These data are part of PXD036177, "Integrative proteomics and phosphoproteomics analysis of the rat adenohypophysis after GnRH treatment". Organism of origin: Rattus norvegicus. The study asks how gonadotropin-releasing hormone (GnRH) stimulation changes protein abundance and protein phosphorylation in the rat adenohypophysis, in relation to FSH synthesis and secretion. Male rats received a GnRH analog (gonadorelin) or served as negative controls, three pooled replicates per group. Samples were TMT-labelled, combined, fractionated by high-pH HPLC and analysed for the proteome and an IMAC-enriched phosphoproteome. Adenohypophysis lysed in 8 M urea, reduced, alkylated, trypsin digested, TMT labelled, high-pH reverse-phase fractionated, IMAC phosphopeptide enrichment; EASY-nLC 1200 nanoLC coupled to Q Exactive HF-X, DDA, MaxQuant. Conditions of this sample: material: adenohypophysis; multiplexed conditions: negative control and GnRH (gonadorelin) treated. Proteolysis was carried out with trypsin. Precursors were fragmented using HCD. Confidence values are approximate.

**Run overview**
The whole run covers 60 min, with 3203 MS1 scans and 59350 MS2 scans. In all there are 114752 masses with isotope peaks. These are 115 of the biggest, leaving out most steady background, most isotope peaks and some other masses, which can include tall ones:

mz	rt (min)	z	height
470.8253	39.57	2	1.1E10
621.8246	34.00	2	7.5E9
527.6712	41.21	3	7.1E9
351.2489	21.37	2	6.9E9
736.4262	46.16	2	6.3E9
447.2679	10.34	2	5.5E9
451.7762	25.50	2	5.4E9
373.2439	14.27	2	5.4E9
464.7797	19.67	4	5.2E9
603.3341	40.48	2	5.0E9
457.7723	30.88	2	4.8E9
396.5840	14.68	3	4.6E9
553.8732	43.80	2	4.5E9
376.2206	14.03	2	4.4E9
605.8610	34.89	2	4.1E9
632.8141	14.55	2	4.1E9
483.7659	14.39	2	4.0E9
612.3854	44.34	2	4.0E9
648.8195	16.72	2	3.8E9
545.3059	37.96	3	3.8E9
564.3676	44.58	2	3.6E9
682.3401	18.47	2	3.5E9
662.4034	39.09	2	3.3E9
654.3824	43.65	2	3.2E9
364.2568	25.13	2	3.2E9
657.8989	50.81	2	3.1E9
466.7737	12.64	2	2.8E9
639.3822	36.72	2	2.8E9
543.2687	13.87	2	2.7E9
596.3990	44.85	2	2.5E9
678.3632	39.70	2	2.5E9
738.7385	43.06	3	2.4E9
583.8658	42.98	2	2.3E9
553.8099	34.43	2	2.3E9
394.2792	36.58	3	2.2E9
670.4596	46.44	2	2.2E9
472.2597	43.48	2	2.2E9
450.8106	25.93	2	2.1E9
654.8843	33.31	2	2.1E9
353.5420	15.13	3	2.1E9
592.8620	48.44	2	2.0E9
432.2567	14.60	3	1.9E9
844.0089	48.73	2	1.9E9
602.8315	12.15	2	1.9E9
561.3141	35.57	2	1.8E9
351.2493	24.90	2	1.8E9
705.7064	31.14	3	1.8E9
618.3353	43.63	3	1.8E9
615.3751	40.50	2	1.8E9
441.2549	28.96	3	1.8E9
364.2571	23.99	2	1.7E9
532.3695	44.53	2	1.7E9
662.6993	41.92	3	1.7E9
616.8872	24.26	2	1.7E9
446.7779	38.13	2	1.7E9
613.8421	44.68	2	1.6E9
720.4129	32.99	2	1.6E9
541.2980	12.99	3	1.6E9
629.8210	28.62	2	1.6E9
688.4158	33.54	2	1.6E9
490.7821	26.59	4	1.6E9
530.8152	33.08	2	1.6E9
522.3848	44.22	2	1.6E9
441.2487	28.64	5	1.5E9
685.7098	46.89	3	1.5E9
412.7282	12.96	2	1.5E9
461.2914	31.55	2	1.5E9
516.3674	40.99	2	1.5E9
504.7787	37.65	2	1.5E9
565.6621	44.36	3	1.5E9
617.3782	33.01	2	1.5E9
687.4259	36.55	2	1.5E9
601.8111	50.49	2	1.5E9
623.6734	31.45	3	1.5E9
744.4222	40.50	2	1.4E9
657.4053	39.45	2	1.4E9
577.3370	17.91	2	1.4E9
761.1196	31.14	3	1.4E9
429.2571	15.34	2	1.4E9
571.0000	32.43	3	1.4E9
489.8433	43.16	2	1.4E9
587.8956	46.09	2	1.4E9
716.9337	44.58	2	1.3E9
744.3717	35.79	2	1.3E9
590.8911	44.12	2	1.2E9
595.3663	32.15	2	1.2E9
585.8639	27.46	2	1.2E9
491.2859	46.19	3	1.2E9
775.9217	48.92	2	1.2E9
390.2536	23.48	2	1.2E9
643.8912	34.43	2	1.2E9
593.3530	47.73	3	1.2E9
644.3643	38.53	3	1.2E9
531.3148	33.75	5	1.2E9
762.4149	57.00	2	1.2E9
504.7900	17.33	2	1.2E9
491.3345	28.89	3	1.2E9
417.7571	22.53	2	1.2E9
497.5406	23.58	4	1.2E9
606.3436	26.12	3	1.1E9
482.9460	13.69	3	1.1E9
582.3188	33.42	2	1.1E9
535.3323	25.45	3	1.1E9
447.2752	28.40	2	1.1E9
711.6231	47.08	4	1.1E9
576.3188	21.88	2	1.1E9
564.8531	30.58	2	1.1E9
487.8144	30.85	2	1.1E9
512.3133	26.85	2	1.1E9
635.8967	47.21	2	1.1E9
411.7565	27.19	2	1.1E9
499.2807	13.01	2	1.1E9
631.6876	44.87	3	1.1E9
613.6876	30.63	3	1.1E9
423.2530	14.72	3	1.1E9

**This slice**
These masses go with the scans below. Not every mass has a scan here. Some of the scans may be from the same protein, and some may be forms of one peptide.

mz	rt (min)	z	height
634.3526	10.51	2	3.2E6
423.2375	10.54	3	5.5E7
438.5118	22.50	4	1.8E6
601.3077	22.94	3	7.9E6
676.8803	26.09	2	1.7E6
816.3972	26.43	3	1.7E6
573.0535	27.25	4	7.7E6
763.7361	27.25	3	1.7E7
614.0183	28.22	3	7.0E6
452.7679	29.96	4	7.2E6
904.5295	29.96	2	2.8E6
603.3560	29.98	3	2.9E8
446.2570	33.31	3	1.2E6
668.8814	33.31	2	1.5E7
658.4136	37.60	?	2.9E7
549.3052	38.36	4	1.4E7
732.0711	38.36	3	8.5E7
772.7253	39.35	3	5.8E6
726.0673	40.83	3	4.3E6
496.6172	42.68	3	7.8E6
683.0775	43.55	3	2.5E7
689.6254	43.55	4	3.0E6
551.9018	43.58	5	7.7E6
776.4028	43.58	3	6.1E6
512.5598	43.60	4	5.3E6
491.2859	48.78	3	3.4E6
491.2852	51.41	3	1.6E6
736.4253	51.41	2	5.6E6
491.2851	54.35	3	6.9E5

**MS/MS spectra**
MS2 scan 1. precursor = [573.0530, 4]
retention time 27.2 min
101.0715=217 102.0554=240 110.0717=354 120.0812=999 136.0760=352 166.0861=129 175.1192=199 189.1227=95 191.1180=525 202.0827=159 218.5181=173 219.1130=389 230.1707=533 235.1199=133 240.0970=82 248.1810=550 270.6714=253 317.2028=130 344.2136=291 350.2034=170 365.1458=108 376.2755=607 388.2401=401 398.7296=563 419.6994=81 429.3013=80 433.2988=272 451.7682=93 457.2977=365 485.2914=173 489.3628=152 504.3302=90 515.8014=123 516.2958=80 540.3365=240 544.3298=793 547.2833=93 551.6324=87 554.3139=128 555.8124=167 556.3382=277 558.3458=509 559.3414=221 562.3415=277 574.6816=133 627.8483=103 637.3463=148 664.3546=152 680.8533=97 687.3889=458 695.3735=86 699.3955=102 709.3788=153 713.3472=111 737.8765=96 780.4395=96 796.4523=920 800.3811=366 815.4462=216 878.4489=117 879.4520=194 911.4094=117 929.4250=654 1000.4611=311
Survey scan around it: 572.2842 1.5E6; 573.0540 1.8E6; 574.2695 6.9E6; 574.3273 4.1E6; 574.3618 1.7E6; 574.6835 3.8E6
Ion assignments: 796.4523 (y5) | 544.3298 (y3-H2O) | 376.2755 (y1) | 398.7296 (y5++) | 230.1707 (whole tag) | 558.3458 (b3) | 687.3889 (b4) | 457.2977 (b2) | 110.0717 (Imm-H) | 136.0760 (Imm-Y) | 344.2136 (b1) | 562.3415 (y3) | 433.2988 (y2) | 102.0554 (Imm-E) | 540.3365 (b3-H2O) | 101.0715 (Imm-Q) | 815.4462 (b5) | 350.2034 (y4++) | 555.8124 (y8++) | 202.0827 (internal NS) | 637.3463 (y9++) | 235.1199 (internal PH) | 365.1458 (internal NSY) | 699.3955 (y4) | 680.8533 (y10++) | 737.8765 (y11++) | 429.3013 (a2)
Sequences that fit: {"[TMT6plex]-NLTEQNSYSNIPHEGK[TMT6plex]": "almost certain"}

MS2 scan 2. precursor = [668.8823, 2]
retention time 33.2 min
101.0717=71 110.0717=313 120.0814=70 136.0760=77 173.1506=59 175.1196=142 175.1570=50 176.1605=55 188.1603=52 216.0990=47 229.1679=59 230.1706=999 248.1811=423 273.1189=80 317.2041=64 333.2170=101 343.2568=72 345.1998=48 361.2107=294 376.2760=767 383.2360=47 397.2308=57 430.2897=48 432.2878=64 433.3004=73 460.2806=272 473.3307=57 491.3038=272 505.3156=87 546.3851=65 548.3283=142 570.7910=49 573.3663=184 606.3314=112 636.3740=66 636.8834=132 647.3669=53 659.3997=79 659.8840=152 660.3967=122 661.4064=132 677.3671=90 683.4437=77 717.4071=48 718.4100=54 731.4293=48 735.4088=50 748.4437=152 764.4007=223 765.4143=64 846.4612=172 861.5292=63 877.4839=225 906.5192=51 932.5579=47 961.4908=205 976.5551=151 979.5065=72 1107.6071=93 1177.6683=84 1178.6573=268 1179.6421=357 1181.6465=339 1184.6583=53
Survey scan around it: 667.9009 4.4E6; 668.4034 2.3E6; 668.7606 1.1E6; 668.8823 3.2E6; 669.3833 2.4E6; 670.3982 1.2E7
Ion assignments: 230.1706 (whole tag) | 376.2760 (y1) | 361.2107 (b1) | 460.2806 (b2) | 491.3038 (y2) | 877.4839 (y6) | 764.4007 (y5) | 961.4908 (b7) | 573.3663 (b3) | 846.4612 (b6) | 659.8840 (prec-H2O++) | 976.5551 (y7) | 660.3967 (b4) | 606.3314 (y3) | 333.2170 (a1) | 677.3671 (y4) | 432.2878 (a2) | 731.4293 (b5)
Sequences that fit: {"[TMT6plex]-MVLSADDK[TMT6plex]": "almost certain"}

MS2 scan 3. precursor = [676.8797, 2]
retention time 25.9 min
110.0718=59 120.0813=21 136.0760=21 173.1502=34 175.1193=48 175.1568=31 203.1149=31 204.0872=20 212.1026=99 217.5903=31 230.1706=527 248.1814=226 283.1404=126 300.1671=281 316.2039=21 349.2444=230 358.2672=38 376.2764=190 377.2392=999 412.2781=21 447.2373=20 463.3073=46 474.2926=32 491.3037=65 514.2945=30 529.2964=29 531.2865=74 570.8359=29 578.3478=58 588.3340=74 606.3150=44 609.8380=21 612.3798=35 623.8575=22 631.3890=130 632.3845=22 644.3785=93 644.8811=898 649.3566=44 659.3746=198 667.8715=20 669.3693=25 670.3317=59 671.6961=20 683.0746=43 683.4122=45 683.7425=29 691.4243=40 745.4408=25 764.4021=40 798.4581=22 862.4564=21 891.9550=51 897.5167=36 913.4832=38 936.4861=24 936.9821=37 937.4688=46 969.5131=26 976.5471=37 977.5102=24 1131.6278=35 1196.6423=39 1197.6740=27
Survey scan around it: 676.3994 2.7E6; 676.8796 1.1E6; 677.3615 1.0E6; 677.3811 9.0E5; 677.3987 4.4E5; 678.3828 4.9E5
Against scan 2, this peptide measures about 15.99 Da heavier. The peaks in common include that scan's y1, y2, y5 and y7. Moved by the same mass: that scan's b6 to 862.4564.
Ion assignments: 644.8811 (prec-CH4SO++) | 230.1706 (whole tag) | 376.2764 (y1) | 491.3037 (y2) | 764.4021 (y5) | 358.2672 (y1-H2O) | 913.4832 (b7-CH4SO) | 976.5471 (y7) | 798.4581 (b6-CH4SO) | 862.4564 (b6) | 412.2781 (b2-CH4SO) | 667.8715 (prec-H2O++)
Sequences that fit: {"[TMT6plex]-M[Oxidation]VLSADDK[TMT6plex]": "highly likely"}

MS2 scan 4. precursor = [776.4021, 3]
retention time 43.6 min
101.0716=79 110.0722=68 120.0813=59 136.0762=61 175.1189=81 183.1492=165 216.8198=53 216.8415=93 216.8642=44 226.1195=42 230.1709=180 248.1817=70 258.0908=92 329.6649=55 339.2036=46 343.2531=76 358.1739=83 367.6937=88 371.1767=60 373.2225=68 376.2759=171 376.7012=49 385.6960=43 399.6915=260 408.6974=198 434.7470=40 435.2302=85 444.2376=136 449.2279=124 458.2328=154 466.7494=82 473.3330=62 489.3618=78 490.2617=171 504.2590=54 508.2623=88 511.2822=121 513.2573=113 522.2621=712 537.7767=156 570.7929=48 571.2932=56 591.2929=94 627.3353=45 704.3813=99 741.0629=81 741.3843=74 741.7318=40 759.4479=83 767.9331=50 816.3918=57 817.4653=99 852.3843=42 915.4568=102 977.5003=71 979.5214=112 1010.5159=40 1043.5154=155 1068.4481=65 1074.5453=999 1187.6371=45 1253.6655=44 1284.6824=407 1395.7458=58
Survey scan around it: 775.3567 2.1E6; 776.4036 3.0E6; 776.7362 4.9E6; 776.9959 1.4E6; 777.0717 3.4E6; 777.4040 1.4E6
Ion assignments: 1074.5453 (y9) | 522.2621 (b8++) | 1284.6824 (y11) | 399.6915 (b6-H2O++) | 408.6974 (b6++) | 230.1709 (whole tag) | 537.7767 (y9++) | 1043.5154 (b8) | 458.2328 (b7++) | 449.2279 (b7-H2O++) | 511.2822 (b3) | 513.2573 (b8-H2O++) | 979.5214 (b8-CH4SO) | 915.4568 (b7) | 817.4653 (y7) | 704.3813 (y6) | 591.2929 (y5) | 258.0908 (internal PC[Carbamidomethyl]) | 358.1739 (b5++) | 175.1189 (y1) | 101.0716 (Imm-Q) | 977.5003 (y8) | 110.0722 (Imm-H) | 373.2225 (y3) | 371.1767 (internal IPC[Carbamidomethyl]) | 816.3918 (b6) | 571.2932 (internal PC[Carbamidomethyl]LLS) | 329.6649 (b4++) | 504.2590 (y4) | 570.7929 (b9++) | 339.2036 (internal QPI) | 627.3353 (b10++) | 1187.6371 (y10) | 1253.6655 (b10) | 226.1195 (internal QP)
Sequences that fit: {"[TMT6plex]-GSHM[Oxidation]GTVQPIPC[Carbamidomethyl]LLSMPTR": "almost certain"}

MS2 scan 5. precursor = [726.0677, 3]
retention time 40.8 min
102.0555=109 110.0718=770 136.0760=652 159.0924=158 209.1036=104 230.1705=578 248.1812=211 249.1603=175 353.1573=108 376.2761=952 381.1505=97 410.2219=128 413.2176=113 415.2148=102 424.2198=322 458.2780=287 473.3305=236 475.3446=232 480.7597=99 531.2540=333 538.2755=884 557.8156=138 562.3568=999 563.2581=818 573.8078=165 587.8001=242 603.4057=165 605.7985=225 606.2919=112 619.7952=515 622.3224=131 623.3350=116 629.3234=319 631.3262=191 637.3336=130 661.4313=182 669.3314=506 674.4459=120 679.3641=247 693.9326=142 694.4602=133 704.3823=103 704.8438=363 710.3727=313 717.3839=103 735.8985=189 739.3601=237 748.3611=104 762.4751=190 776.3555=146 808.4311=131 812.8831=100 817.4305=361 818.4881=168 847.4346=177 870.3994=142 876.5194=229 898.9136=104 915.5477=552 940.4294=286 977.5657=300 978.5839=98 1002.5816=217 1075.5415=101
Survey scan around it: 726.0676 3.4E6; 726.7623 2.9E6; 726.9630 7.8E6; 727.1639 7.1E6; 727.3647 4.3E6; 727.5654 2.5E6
Ion assignments: 376.2761 (y1) | 538.2755 (b7++) | 110.0718 (Imm-H) | 136.0760 (Imm-Y) | 230.1705 (whole tag) | 915.5477 (y7) | 424.2198 (b5++) | 710.3727 (b4) | 458.2780 (y7++) | 475.3446 (y2) | 1002.5816 (y8) | 631.3262 (b9++) | 847.4346 (b5) | 818.4881 (y6) | 603.4057 (y3) | 622.3224 (b9-H2O++) | 674.4459 (y4) | 623.3350 (b3) | 415.2148 (b5-H2O++) | 1075.5415 (b7) | 480.7597 (b6++)
Sequences that fit: {"[TMT6plex]-T[Dehydrated]YFSHIDVSPGSAQVK[TMT6plex]": "more likely than not", "[TMT6plex]-TYFS[Dehydrated]HIDVSPGSAQVK[TMT6plex]": "less likely"}
Same sequence; the site is what is uncertain.

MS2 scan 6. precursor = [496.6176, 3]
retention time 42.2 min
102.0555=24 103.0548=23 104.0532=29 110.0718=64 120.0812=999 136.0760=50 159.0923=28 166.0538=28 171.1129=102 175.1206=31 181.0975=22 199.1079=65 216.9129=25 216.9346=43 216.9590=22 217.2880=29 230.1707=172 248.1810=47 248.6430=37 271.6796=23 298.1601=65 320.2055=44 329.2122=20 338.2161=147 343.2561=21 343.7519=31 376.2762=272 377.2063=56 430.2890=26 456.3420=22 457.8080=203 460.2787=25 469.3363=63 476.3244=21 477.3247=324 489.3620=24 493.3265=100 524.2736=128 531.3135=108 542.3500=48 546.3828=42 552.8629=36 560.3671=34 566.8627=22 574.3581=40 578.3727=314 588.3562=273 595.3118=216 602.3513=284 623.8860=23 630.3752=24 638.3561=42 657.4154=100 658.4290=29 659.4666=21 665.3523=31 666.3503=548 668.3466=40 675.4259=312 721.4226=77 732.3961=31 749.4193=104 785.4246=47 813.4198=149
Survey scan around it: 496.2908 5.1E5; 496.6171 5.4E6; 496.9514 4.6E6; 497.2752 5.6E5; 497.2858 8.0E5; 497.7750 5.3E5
Ion assignments: 120.0812 (Imm-F) | 666.3503 (b4) | 477.3247 (y2) | 578.3727 (y3) | 675.4259 (y4) | 602.3513 (b4-CH4SO) | 376.2762 (y1) | 595.3118 (b3) | 230.1707 (whole tag) | 813.4198 (b5) | 338.2161 (y4++) | 524.2736 (b2) | 531.3135 (b3-CH4SO) | 749.4193 (b5-CH4SO) | 171.1129 (internal PT-CO) | 657.4154 (y4-H2O) | 199.1079 (internal PT) | 377.2063 (b1) | 785.4246 (a5) | 638.3561 (a4) | 560.3671 (y3-H2O) | 104.0532 (Imm-M) | 460.2787 (b2-CH4SO) | 181.0975 (internal PT-H2O) | 329.2122 (y4-H2O++)
Sequences that fit: {"[TMT6plex]-M[Oxidation]FAAFPTTK[TMT6plex]": "almost certain"}

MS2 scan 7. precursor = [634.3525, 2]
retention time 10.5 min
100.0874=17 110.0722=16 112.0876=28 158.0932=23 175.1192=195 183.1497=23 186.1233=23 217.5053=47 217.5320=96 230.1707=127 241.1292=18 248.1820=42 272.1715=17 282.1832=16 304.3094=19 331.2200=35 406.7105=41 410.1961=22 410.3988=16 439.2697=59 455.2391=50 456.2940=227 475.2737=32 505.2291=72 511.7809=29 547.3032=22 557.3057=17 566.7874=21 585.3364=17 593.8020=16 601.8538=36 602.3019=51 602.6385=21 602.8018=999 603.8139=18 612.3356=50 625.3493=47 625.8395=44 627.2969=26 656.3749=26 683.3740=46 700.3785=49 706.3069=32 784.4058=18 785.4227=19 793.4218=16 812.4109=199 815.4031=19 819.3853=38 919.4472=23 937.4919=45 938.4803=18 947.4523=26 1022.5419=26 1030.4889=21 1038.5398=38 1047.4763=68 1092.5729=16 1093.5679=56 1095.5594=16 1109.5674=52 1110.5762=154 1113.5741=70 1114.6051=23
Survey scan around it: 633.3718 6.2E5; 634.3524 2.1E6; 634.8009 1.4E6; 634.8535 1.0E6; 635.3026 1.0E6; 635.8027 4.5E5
Ion assignments: 456.2940 (y4) | 812.4109 (b6) | 175.1192 (y1) | 230.1707 (whole tag) | 439.2697 (y4-NH3) | 1093.5679 (b9) | 612.3356 (b4) | 455.2391 (b7++) | 625.3493 (prec-H2O++) | 683.3740 (b5) | 937.4919 (y9) | 625.8395 (prec-NH3++) | 406.7105 (b6++) | 331.2200 (b1) | 475.2737 (b3) | 511.7809 (b8++) | 112.0876 (Imm-R-NH3) | 656.3749 (y6) | 1022.5419 (b8) | 158.0932 (y1-NH3) | 547.3032 (b9++) | 585.3364 (y5) | 110.0722 (Imm-H) | 282.1832 (internal PLA) | 793.4218 (y7)
Sequences that fit: {"[TMT6plex]-TGSHAEPLAR": "almost certain"}

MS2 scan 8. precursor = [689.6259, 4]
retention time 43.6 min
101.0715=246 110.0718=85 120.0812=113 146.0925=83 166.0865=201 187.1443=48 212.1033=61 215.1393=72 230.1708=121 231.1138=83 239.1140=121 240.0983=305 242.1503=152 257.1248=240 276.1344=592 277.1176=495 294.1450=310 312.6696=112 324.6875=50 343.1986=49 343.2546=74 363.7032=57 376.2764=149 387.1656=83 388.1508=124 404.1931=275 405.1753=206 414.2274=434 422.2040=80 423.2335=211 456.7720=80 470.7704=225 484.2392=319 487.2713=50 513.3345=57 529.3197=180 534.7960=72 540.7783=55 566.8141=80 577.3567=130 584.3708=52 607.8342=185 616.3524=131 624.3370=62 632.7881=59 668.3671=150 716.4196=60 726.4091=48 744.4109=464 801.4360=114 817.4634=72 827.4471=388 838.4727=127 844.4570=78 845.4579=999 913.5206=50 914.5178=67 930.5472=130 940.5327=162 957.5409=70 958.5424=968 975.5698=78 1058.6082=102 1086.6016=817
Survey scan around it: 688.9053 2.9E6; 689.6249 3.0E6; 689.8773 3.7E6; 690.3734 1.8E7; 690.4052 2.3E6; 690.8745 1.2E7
Ion assignments: 484.2392 (b7++) | 376.2764 (y1) | 838.4727 (y14++) | 230.1708 (whole tag) | 312.6696 (b4++) | 110.0718 (Imm-H) | 566.8141 (y8-NH3++) | 624.3370 (b4) | 513.3345 (y2) | 540.7783 (b8++) | 584.3708 (y3) | 487.2713 (b3)
Sequences that fit: {"[TMT6plex]-AADHVEDLPGALSTLSDLHAHK[TMT6plex]": "highly likely"}

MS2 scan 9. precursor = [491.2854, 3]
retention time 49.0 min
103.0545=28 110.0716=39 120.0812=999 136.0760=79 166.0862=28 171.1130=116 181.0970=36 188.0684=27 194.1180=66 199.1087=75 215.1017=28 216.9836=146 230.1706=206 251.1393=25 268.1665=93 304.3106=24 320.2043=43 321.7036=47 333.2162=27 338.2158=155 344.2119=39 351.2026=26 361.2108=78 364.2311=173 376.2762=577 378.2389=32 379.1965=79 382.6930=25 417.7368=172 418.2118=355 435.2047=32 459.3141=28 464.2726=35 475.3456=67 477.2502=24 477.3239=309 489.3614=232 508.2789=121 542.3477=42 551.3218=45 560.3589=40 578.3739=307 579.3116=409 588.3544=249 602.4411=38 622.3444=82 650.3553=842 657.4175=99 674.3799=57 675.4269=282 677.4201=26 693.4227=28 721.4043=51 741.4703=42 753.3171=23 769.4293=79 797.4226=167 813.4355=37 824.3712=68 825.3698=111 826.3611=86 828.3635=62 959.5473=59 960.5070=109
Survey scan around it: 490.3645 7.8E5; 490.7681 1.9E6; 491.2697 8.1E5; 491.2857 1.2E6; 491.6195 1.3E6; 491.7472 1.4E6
Compared with scan 6, the neutral mass is about 16.00 Da lighter. The peaks in common include scan 6's y1, y2, y3, y4 and y4++. Shifted by that mass: scan 6's b1 to 361.2108, b2 to 508.2789, b3 to 579.3116, b4 to 650.3553, b5 to 797.4226.
Ion assignments: 120.0812 (Imm-F) | 650.3553 (b4) | 376.2762 (y1) | 579.3116 (b3) | 477.3239 (y2) | 578.3739 (y3) | 675.4269 (y4) | 230.1706 (whole tag) | 797.4226 (b5) | 338.2158 (y4++) | 508.2789 (b2) | 171.1130 (internal PT-CO) | 657.4175 (y4-H2O) | 769.4293 (a5) | 361.2108 (b1) | 199.1087 (internal PT) | 551.3218 (a3) | 560.3589 (y3-H2O) | 181.0970 (internal PT-H2O) | 459.3141 (y2-H2O) | 333.2162 (a1)
Sequences that fit: {"[TMT6plex]-MFAAFPTTK[TMT6plex]": "almost certain"}

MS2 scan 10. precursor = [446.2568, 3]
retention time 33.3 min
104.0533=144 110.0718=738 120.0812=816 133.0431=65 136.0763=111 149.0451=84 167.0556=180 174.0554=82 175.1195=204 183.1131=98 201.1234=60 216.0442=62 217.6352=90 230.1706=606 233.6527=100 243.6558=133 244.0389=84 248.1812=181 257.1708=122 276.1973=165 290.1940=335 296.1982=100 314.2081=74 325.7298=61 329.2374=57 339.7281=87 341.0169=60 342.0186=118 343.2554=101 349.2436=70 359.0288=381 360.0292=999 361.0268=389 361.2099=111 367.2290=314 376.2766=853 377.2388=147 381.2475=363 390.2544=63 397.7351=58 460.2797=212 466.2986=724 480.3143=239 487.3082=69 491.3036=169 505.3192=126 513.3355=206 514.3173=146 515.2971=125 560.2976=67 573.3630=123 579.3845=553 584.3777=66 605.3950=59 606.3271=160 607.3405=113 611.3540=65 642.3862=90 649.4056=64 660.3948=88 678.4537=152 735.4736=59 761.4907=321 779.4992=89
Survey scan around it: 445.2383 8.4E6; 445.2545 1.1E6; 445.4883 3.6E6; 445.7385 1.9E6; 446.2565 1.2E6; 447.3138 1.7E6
Same neutral mass as scan 2, in a different charge state and at about the same time. Recurring here: that scan's b1, b2, b3, b4, y1, y2 and y3.
Ion assignments: 376.2766 (y1) | 230.1706 (whole tag) | 460.2797 (b2) | 491.3036 (y2) | 606.3271 (y3) | 104.0533 (Imm-M) | 573.3630 (b3) | 361.2099 (b1) | 642.3862 (b4-H2O) | 660.3948 (b4)
Sequences that fit: {"[TMT6plex]-MVLSADDK[TMT6plex]": "almost certain"}

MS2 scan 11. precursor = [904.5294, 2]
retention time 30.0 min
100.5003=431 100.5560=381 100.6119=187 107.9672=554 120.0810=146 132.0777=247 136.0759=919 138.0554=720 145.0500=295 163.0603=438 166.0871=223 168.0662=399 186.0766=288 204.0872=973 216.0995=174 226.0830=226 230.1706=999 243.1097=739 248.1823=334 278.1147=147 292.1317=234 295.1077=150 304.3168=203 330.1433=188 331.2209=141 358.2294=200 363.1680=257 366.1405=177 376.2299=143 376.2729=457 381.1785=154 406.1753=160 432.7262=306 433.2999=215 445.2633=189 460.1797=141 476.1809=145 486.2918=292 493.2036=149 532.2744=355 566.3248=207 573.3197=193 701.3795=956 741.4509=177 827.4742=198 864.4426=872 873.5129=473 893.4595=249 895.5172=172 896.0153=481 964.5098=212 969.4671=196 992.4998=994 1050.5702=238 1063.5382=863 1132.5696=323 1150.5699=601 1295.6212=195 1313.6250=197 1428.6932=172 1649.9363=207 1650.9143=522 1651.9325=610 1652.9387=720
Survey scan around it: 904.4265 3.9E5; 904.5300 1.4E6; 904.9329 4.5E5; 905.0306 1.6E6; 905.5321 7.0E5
Ion assignments: 230.1706 (whole tag) | 896.0153 (prec-NH3++) | 376.2729 (y1) | 893.4595 (y5) | 433.2999 (y2) | 445.2633 (b2) | 895.5172 (prec-H2O++) | 331.2209 (b1)
Sequences that fit: {"[TMT6plex]-TNIK[TMT6plex]NC[Carbamidomethyl]WGK[TMT6plex]": "highly likely"}

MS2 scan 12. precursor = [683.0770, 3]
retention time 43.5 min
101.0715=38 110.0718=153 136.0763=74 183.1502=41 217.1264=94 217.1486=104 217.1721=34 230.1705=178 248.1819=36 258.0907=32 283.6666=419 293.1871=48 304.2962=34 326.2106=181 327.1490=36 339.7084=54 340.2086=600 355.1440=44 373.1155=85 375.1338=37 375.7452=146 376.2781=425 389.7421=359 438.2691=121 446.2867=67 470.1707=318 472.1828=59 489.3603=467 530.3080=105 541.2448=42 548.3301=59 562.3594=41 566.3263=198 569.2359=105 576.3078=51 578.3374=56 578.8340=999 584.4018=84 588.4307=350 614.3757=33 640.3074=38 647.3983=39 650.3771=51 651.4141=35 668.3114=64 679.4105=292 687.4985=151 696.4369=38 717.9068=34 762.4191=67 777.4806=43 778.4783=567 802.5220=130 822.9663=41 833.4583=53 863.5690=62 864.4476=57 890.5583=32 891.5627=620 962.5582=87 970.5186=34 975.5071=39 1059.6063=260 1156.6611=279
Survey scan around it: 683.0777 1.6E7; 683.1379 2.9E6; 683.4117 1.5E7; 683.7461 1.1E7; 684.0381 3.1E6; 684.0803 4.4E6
Ion assignments: 578.8340 (y8++) | 891.5627 (b6) | 340.2086 (b4++) | 778.4783 (b5) | 489.3603 (y2) | 376.2781 (y1) | 283.6666 (b3++) | 389.7421 (b5++) | 588.4307 (y3) | 470.1707 (internal PPC[Carbamidomethyl]D) | 679.4105 (b4) | 1156.6611 (y8) | 1059.6063 (y7) | 566.3263 (b3) | 230.1705 (whole tag) | 110.0718 (Imm-H) | 687.4985 (y4) | 802.5220 (y5) | 438.2691 (b2) | 569.2359 (internal PPC[Carbamidomethyl]DV) | 530.3080 (y7++) | 962.5582 (y6) | 373.1155 (internal PC[Carbamidomethyl]D) | 446.2867 (b6++) | 668.3114 (internal PPC[Carbamidomethyl]DVV) | 863.5690 (a6) | 355.1440 (internal PPC[Carbamidomethyl]) | 101.0715 (Imm-Q) | 375.1338 (internal C[Carbamidomethyl]DV) | 651.4141 (a4) | 258.0907 (internal PC[Carbamidomethyl])
Sequences that fit: {"[TMT6plex]-AHQLVLPPC[Carbamidomethyl]DVVIK[TMT6plex]": "almost certain"}
Probably mixed in: [TMT6plex]-RAEEEHLGILGPLIHADVGDK[TMT6plex] (4+, m/z 682.64): 647.3983 (y4) | 762.4191 (y5) | 833.4583 (y6) | 970.5186 (y7)

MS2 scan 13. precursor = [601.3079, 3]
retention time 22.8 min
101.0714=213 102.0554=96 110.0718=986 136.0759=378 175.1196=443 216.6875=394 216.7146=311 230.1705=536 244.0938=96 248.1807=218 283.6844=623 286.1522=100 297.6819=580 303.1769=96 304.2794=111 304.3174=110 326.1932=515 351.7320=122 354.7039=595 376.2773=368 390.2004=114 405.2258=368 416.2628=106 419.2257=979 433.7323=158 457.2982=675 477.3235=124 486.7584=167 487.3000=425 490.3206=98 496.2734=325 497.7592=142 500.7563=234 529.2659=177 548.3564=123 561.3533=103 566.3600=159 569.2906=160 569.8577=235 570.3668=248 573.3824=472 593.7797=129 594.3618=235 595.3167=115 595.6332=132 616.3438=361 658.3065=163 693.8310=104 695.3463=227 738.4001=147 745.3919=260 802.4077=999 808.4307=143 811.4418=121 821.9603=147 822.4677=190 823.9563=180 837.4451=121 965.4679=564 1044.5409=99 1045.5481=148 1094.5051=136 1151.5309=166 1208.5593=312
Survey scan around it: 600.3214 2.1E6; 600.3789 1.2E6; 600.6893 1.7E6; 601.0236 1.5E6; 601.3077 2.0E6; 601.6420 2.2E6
Ion assignments: 802.4077 (y7) | 110.0718 (Imm-H) | 419.2257 (b7++) | 457.2982 (b3) | 354.7039 (b6++) | 297.6819 (b4++) | 965.4679 (y8) | 230.1705 (whole tag) | 326.1932 (b5++) | 175.1196 (y1) | 487.3000 (y4) | 136.0759 (Imm-Y) | 616.3438 (y5) | 1208.5593 (y11) | 745.3919 (y6) | 594.3618 (b4) | 500.7563 (b8++) | 101.0714 (Imm-Q) | 529.2659 (b9++) | 1151.5309 (y10) | 658.3065 (b11++) | 566.3600 (a4) | 1094.5051 (y9) | 595.6332 (prec-NH3+++) | 837.4451 (b7) | 416.2628 (y3) | 693.8310 (b12++) | 286.1522 (y2-NH3) | 244.0938 (internal GGE) | 303.1769 (y2) | 102.0554 (Imm-E)
Sequences that fit: {"[TMT6plex]-IGGHGGEYGEEALQR": "almost certain"}

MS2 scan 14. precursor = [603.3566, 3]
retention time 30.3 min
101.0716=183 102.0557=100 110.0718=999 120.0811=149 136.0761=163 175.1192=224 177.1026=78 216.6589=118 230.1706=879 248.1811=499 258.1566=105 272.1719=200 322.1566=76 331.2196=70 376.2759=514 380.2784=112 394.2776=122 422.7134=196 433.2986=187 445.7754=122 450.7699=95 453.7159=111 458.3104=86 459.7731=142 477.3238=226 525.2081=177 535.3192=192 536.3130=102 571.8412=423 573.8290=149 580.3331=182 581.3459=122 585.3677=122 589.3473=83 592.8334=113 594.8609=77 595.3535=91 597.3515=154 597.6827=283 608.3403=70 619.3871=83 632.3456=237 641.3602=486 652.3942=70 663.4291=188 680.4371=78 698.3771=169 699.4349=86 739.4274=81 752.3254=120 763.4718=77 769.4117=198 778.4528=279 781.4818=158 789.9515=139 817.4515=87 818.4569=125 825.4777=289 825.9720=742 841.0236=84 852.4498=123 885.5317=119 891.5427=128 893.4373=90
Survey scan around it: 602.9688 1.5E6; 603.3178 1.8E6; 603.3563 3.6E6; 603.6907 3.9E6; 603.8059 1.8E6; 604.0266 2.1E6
The same neutral mass as scan 11, at another charge and at about the same time. The peaks in common include that scan's b1, y1 and y2.
Ion assignments: 230.1706 (whole tag) | 376.2759 (y1) | 597.6827 (prec-NH3+++) | 433.2986 (y2) | 597.3515 (prec-H2O+++) | 595.3535 (b6++) | 893.4373 (y5) | 458.3104 (b4++) | 619.3871 (y3) | 739.4274 (y8++) | 331.2196 (b1)
Sequences that fit: {"[TMT6plex]-TNIK[TMT6plex]NC[Carbamidomethyl]WGK[TMT6plex]": "highly likely"}

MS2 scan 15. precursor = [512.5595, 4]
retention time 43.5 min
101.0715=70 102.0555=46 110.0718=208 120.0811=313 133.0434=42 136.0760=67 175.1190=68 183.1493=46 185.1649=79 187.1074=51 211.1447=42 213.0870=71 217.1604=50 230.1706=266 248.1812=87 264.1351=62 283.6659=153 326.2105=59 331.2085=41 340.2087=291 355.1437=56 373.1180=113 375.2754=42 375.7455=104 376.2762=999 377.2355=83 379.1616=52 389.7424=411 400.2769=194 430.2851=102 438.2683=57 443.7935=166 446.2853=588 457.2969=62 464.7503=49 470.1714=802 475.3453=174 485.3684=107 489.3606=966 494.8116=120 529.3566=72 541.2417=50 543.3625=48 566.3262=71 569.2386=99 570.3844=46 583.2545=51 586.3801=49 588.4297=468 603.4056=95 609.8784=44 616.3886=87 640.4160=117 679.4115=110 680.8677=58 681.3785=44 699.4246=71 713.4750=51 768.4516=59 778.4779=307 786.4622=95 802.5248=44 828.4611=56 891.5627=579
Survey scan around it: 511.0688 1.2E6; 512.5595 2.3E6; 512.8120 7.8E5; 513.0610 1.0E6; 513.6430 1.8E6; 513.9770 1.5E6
Same neutral mass as scan 12, in a different charge state and at about the same time. Shared peaks include that scan's b5, b5++, b6, b6++, y1, y2, y3 and y5.
Ion assignments: 376.2762 (y1) | 489.3606 (y2) | 470.1714 (internal PPC[Carbamidomethyl]D) | 446.2853 (b6++) | 891.5627 (b6) | 588.4297 (y3) | 389.7424 (b5++) | 778.4779 (b5) | 340.2087 (b4++) | 230.1706 (whole tag) | 110.0718 (Imm-H) | 283.6659 (b3++) | 494.8116 (b7++) | 373.1180 (internal PC[Carbamidomethyl]D) | 679.4115 (b4) | 569.2386 (internal PPC[Carbamidomethyl]DV) | 566.3262 (b3) | 101.0715 (Imm-Q) | 680.8677 (b10++) | 438.2683 (b2) | 355.1437 (internal PPC[Carbamidomethyl]) | 183.1493 (internal LP-CO) | 802.5248 (y5) | 133.0434 (Imm-C(cam)) | 211.1447 (internal LP)
Sequences that fit: {"[TMT6plex]-AHQLVLPPC[Carbamidomethyl]DVVIK[TMT6plex]": "almost certain"}
Probably mixed in: [TMT6plex]-QVLESFQVK[TMT6plex] (3+, m/z 512.65): 457.2969 (b2) | 475.3453 (y2) | 570.3844 (b3) | 603.4056 (y3) | 699.4246 (b4) | 786.4622 (b5)

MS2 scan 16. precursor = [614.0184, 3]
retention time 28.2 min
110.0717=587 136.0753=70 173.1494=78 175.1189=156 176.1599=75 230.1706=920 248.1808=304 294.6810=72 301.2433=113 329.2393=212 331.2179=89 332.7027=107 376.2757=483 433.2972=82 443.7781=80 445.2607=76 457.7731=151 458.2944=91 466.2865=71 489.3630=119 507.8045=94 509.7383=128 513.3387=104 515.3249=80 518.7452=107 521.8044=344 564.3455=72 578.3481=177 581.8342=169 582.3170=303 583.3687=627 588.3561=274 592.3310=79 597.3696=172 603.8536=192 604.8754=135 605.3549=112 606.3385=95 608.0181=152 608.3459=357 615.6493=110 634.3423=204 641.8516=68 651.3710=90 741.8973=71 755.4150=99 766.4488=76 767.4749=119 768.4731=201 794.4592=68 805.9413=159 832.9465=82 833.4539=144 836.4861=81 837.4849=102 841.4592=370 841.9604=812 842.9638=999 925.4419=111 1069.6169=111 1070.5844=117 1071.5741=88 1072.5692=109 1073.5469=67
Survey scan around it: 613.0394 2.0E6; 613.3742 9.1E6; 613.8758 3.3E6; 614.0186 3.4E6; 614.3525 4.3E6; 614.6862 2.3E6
Compared with scan 14, this peptide measures about 31.99 Da heavier. Shared peaks include that scan's b1, y1 and y2. Shifted by that mass, divided by the ion's charge: that scan's y3 to 651.3710, y5 to 925.4419, y8++ to 755.4150.
Ion assignments: 230.1706 (whole tag) | 376.2757 (y1) | 608.3459 (prec-NH3+++) | 634.3423 (y3-NH3) | 608.0181 (prec-H2O+++) | 925.4419 (y5) | 755.4150 (y8++) | 651.3710 (y3) | 331.2179 (b1) | 433.2972 (y2) | 515.3249 (b5++) | 445.2607 (b2) | 641.8516 (y6++)
Sequences that fit: {"[TMT6plex]-TNIK[TMT6plex]NC[Carbamidomethyl]W[Dioxidation]GK[TMT6plex]": "more likely than not"}

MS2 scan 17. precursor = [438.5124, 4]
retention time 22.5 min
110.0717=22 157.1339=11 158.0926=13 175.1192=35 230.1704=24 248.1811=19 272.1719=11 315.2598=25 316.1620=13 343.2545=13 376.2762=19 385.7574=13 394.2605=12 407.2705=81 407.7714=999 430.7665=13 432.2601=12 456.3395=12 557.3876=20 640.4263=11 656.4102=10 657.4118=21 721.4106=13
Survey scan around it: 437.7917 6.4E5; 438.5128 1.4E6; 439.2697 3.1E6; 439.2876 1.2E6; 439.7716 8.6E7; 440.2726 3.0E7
Ion assignments: 230.1704 (whole tag) | 110.0717 (Imm-H) | 376.2762 (y1)
Sequences that fit: {"[TMT6plex]-ALSTLSDLHAHK[TMT6plex]": "about even", "[TMT6plex]-LARVM[Oxidation]LTQFAVTR": "less likely"}
The evidence is split between these peptides.

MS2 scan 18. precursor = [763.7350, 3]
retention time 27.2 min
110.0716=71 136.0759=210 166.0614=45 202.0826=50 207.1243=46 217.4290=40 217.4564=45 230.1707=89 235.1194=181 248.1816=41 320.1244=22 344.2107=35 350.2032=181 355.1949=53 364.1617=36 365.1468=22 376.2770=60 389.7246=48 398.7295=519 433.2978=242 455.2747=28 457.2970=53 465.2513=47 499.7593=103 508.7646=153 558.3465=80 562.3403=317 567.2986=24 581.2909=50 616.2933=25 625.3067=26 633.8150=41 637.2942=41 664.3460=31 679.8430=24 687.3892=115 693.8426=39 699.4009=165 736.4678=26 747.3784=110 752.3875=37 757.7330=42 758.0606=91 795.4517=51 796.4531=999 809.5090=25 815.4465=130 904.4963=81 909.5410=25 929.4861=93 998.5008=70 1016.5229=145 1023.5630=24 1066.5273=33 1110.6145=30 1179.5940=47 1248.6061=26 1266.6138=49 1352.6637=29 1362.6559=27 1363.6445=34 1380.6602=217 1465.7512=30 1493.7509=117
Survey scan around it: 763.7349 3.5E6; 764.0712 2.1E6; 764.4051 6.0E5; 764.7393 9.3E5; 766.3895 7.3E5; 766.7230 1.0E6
The same neutral mass as scan 1, in a different charge state and at about the same time. Recurring here: scan 1's b5, y1, y2, y3, y4, y4++, y5 and y5++.
Ion assignments: 796.4531 (y5) | 398.7295 (y5++) | 562.3403 (y3) | 433.2978 (y2) | 1380.6602 (b10) | 136.0759 (Imm-Y) | 350.2032 (y4++) | 235.1194 (internal PH) | 699.4009 (y4) | 1016.5229 (b7) | 815.4465 (b5) | 1493.7509 (b11) | 687.3892 (b4) | 929.4861 (b6) | 758.0606 (prec-NH3+++) | 230.1707 (whole tag) | 558.3465 (b3) | 110.0716 (Imm-H) | 998.5008 (b7-H2O) | 376.2770 (y1) | 457.2970 (b2) | 202.0826 (internal NS) | 1266.6138 (b9) | 389.7246 (y5-H2O++) | 1179.5940 (b8) | 207.1243 (internal PH-CO) | 757.7330 (prec-H2O+++) | 364.1617 (internal PHE) | 344.2107 (b1) | 1363.6445 (b10-NH3) | 1110.6145 (y8) | 1465.7512 (a11) | 1352.6637 (a10) | 455.2747 (y6++) | 1362.6559 (b10-H2O) | 1248.6061 (b9-H2O) | 909.5410 (y6) | 365.1468 (internal NSY)
Sequences that fit: {"[TMT6plex]-NLTEQNSYSNIPHEGK[TMT6plex]": "almost certain"}

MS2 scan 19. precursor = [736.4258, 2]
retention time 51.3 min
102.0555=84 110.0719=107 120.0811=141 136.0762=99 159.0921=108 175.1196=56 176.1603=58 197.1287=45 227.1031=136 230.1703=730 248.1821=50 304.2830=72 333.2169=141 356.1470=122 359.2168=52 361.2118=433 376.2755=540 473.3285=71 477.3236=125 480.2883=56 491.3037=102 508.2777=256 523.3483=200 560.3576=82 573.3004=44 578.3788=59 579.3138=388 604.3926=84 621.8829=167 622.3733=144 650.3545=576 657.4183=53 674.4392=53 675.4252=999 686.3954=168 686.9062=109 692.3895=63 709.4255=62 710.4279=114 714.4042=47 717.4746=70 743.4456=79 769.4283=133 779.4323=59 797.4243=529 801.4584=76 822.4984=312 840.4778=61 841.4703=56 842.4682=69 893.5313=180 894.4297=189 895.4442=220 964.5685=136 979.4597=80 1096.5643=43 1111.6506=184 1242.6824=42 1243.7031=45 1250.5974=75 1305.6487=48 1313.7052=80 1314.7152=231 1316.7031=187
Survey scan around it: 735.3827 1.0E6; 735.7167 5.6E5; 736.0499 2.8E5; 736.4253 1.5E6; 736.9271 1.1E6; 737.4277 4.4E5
The same neutral mass as scan 9, in a different charge state, but 2 min later. The peaks in common include scan 9's b2, b3, b4, b5, y1, y2, y3 and y4.
Ion assignments: 675.4252 (y4) | 230.1703 (whole tag) | 650.3545 (b4) | 376.2755 (y1) | 797.4243 (b5) | 361.2118 (b1) | 579.3138 (b3) | 822.4984 (y5) | 508.2777 (b2) | 1111.6506 (y8) | 893.5313 (y6) | 120.0811 (Imm-F) | 333.2169 (a1) | 964.5685 (y7) | 769.4283 (a5) | 477.3236 (y2) | 560.3576 (y3-H2O) | 578.3788 (y3) | 480.2883 (a2) | 657.4183 (y4-H2O) | 1096.5643 (b8)
Sequences that fit: {"[TMT6plex]-MFAAFPTTK[TMT6plex]": "almost certain"}

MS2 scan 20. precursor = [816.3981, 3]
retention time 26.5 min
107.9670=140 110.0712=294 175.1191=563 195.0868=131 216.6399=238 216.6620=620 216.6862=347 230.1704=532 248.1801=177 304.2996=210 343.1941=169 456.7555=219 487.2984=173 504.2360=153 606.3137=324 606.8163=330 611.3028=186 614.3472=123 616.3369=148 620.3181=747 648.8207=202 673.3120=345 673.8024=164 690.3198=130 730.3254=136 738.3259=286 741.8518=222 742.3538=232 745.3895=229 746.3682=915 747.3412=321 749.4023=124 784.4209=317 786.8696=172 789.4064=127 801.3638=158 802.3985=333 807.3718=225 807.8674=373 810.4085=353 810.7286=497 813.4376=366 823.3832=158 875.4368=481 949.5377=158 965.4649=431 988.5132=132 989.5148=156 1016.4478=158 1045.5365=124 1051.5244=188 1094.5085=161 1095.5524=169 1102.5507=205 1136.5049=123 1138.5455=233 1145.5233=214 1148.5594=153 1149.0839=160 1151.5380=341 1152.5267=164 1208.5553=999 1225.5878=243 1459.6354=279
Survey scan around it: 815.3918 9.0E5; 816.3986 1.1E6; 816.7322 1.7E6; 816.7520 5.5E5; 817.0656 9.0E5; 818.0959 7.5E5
Compared with scan 13, the neutral mass is about 645.27 Da heavier. Shared peaks include that scan's y4, y5, y6, y7, y8, y9, y10 and y11. Shifted by that mass, divided by the ion's charge: that scan's b3 to 1102.5507 (b8 here), b4++ to 620.3181 (b9++ here), b5++ to 648.8207 (b10++ here), b7++ to 741.8518 (b12++ here), b8++ to 823.3832 (b13++ here).
Ion assignments: 1208.5553 (y11) | 620.3181 (b9++) | 175.1191 (y1) | 230.1704 (whole tag) | 810.7286 (prec-NH3+++) | 875.4368 (b5) | 965.4649 (y8) | 673.3120 (y12++) | 1151.5380 (y10) | 802.3985 (y7) | 110.0712 (Imm-H) | 1459.6354 (y14) | 742.3538 (b12++ 13C) | 745.3895 (y6) | 741.8518 (b12++) | 1102.5507 (b8) | 648.8207 (b10++) | 611.3028 (b9-H2O++) | 487.2984 (y4) | 786.8696 (y15++) | 1094.5085 (y9) | 1016.4478 (b17++) | 823.3832 (b13++) | 989.5148 (b6 13C) | 616.3369 (y5) | 730.3254 (y14++) | 988.5132 (b6) | 195.0868 (internal GH) | 1045.5365 (b7)
Sequences that fit: {"NC[Carbamidomethyl]WGK[TMT6plex]IGGHGGEYGEEALQR": "almost certain"}

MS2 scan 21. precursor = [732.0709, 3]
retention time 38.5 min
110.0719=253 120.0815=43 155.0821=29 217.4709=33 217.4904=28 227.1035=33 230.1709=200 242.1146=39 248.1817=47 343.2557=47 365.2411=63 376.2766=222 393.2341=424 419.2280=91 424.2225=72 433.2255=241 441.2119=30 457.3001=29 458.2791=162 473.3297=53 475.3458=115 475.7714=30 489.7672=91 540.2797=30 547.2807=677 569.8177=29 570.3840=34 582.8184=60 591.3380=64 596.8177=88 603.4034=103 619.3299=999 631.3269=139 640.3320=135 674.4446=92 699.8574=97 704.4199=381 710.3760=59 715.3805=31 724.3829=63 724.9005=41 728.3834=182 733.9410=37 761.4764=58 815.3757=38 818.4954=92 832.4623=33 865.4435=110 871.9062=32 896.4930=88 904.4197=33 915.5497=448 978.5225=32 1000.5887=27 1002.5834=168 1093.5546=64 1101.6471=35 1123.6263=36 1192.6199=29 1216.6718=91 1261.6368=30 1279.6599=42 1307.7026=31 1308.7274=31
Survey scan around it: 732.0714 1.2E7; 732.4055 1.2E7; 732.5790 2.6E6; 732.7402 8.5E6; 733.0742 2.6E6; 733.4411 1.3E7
Ion assignments: 547.2807 (b7++) | 915.5497 (y7) | 110.0719 (Imm-H) | 433.2255 (b5++) | 376.2766 (y1) | 230.1709 (whole tag) | 728.3834 (b4) | 1002.5834 (y8) | 458.2791 (y7++) | 631.3269 (b9-H2O++) | 640.3320 (b9++) | 475.3458 (y2) | 865.4435 (b5) | 603.4034 (y3) | 818.4954 (y6) | 674.4446 (y4) | 489.7672 (b6++) | 1216.6718 (y10) | 596.8177 (b8++) | 424.2225 (b5-H2O++) | 1093.5546 (b7) | 710.3760 (b4-H2O) | 761.4764 (y5) | 120.0815 (Imm-F) | 1279.6599 (b9) | 242.1146 (internal SPG) | 1101.6471 (y9) | 978.5225 (b6) | 441.2119 (internal PGSAQ) | 540.2797 (internal PGSAQV) | 1261.6368 (b9-H2O) | 155.0821 (internal PG) | 1192.6199 (b8)
Sequences that fit: {"[TMT6plex]-TYFSHIDVSPGSAQVK[TMT6plex]": "almost certain"}

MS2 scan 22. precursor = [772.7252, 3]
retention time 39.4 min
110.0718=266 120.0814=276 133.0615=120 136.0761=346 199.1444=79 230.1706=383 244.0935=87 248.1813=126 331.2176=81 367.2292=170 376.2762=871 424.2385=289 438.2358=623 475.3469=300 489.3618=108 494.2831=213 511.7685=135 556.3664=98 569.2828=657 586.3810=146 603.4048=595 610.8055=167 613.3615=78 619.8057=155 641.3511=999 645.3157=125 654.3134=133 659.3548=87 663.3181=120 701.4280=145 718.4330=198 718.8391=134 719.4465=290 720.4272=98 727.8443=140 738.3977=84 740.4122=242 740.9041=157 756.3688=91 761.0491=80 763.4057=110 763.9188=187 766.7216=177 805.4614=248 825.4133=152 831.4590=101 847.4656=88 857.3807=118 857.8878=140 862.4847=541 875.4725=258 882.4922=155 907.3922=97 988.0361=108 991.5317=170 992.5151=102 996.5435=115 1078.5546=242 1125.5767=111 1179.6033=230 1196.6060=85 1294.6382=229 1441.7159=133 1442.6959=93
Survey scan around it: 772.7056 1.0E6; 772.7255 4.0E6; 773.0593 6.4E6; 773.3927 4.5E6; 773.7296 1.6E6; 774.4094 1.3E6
Ion assignments: 641.3511 (b3) | 376.2762 (y1) | 569.2828 (b7++) | 438.2358 (b5++) | 603.4048 (y3) | 862.4847 (y6) | 230.1706 (whole tag) | 136.0761 (Imm-Y) | 475.3469 (y2) | 120.0814 (Imm-F) | 110.0718 (Imm-H) | 875.4725 (b5) | 805.4614 (y5) | 1078.5546 (y8) | 1179.6033 (y9) | 1294.6382 (y10) | 494.2831 (b2) | 718.4330 (y4) | 766.7216 (prec-H2O+++) | 991.5317 (y7) | 610.8055 (b8-H2O++) | 619.8057 (b8++) | 586.3810 (y3-NH3) | 727.8443 (b10++) | 857.8878 (b13++ 13C) | 511.7685 (b6++) | 718.8391 (b10-H2O++) | 1441.7159 (y11) | 654.3134 (b9-H2O++) | 663.3181 (b9++) | 857.3807 (b13++) | 847.4656 (a5) | 244.0935 (internal DQ) | 738.3977 (b4) | 331.2176 (b1) | 613.3615 (a3)
Sequences that fit: {"[TMT6plex]-TYFPHFN[Deamidated]TSEGSDQVK[TMT6plex]": "almost certain"}

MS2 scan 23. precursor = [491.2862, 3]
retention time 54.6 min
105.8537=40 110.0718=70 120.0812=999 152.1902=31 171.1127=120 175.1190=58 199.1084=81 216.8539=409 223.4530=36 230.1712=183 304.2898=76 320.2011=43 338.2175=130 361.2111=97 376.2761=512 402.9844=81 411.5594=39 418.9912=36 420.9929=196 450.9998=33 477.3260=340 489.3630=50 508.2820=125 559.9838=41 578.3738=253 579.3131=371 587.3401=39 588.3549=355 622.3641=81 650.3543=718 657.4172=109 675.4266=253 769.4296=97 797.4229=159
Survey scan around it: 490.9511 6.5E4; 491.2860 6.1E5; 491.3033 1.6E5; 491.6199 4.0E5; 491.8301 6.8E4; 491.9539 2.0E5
Same neutral mass as scan 19, in a different charge state, but 3 min later. Recurring here: scan 19's b2, b3, b4, b5, y1, y2, y3 and y4.
Ion assignments: 120.0812 (Imm-F) | 650.3543 (b4) | 376.2761 (y1) | 579.3131 (b3) | 477.3260 (y2) | 578.3738 (y3) | 675.4266 (y4) | 230.1712 (whole tag) | 797.4229 (b5) | 338.2175 (y4++) | 508.2820 (b2) | 171.1127 (internal PT-CO) | 657.4172 (y4-H2O) | 769.4296 (a5) | 361.2111 (b1) | 622.3641 (a4) | 199.1084 (internal PT)
Sequences that fit: {"[TMT6plex]-MFAAFPTTK[TMT6plex]": "almost certain"}

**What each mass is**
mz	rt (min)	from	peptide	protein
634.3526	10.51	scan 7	[TMT6plex]-TGSHAEPLAR	Fam120a
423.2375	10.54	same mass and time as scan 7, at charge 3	[TMT6plex]-TGSHAEPLAR	Fam120a
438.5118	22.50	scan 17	[TMT6plex]-ALSTLSDLHAHK[TMT6plex] (only a guess)	Hba1 (or a close relative), if the peptide is right
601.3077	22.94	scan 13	[TMT6plex]-IGGHGGEYGEEALQR	Hba1 (or a close relative)
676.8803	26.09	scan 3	[TMT6plex]-M[Oxidation]VLSADDK[TMT6plex]	Hba1 (or a close relative)
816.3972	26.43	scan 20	NC[Carbamidomethyl]WGK[TMT6plex]IGGHGGEYGEEALQR	Hba1 (or a close relative)
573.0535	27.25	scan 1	[TMT6plex]-NLTEQNSYSNIPHEGK[TMT6plex]	Fam120a
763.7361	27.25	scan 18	[TMT6plex]-NLTEQNSYSNIPHEGK[TMT6plex]	Fam120a
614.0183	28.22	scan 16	[TMT6plex]-TNIK[TMT6plex]NC[Carbamidomethyl]W[Dioxidation]GK[TMT6plex] (uncertain)	Hba1 (or a close relative), if the peptide is right
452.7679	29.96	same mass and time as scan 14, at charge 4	[TMT6plex]-TNIK[TMT6plex]NC[Carbamidomethyl]WGK[TMT6plex]	Hba1 (or a close relative)
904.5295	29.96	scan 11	[TMT6plex]-TNIK[TMT6plex]NC[Carbamidomethyl]WGK[TMT6plex]	Hba1 (or a close relative)
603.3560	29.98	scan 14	[TMT6plex]-TNIK[TMT6plex]NC[Carbamidomethyl]WGK[TMT6plex]	Hba1 (or a close relative)
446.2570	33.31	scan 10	[TMT6plex]-MVLSADDK[TMT6plex]	Hba1 (or a close relative)
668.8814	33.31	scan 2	[TMT6plex]-MVLSADDK[TMT6plex]	Hba1 (or a close relative)
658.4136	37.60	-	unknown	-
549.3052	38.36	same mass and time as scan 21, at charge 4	[TMT6plex]-TYFSHIDVSPGSAQVK[TMT6plex]	Hba1 (or a close relative)
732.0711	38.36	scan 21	[TMT6plex]-TYFSHIDVSPGSAQVK[TMT6plex]	Hba1 (or a close relative)
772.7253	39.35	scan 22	[TMT6plex]-TYFPHFN[Deamidated]TSEGSDQVK[TMT6plex]	a variant or close relative of Hba1
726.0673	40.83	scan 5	[TMT6plex]-T[Dehydrated]YFSHIDVSPGSAQVK[TMT6plex] (site uncertain)	Hba1 (or a close relative)
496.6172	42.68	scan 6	[TMT6plex]-M[Oxidation]FAAFPTTK[TMT6plex]	Hba1 (or a close relative)
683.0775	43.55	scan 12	[TMT6plex]-AHQLVLPPC[Carbamidomethyl]DVVIK[TMT6plex]	Fam120a
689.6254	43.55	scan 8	[TMT6plex]-AADHVEDLPGALSTLSDLHAHK[TMT6plex]	Hba1 (or a close relative)
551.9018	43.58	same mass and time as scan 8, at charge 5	[TMT6plex]-AADHVEDLPGALSTLSDLHAHK[TMT6plex]	Hba1 (or a close relative)
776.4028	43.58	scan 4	[TMT6plex]-GSHM[Oxidation]GTVQPIPC[Carbamidomethyl]LLSMPTR	Fam120a
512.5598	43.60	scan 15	[TMT6plex]-AHQLVLPPC[Carbamidomethyl]DVVIK[TMT6plex]	Fam120a
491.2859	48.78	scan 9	[TMT6plex]-MFAAFPTTK[TMT6plex]	Hba1 (or a close relative)
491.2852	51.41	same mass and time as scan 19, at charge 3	[TMT6plex]-MFAAFPTTK[TMT6plex]	Hba1 (or a close relative)
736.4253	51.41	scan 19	[TMT6plex]-MFAAFPTTK[TMT6plex]	Hba1 (or a close relative)
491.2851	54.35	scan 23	[TMT6plex]-MFAAFPTTK[TMT6plex]	Hba1 (or a close relative)

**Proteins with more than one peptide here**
- Scans 1, 4, 7, 12, 15 and 18: 4 peptides of Family with sequence similarity 120 member A (Fam120a, D4AB03). These scans cover residues 271-284, 409-424, 483-492 and 518-536 of its 1116 residues.
- Scans 2, 3, 5, 6, 8, 9, 10, 11, 13, 14, 19, 20, 21, 22 and 23: 8 peptides of Hemoglobin subunit alpha-1/2 (Hba1, P01946) or of its close relatives. Scans 16 and 17 may belong here too.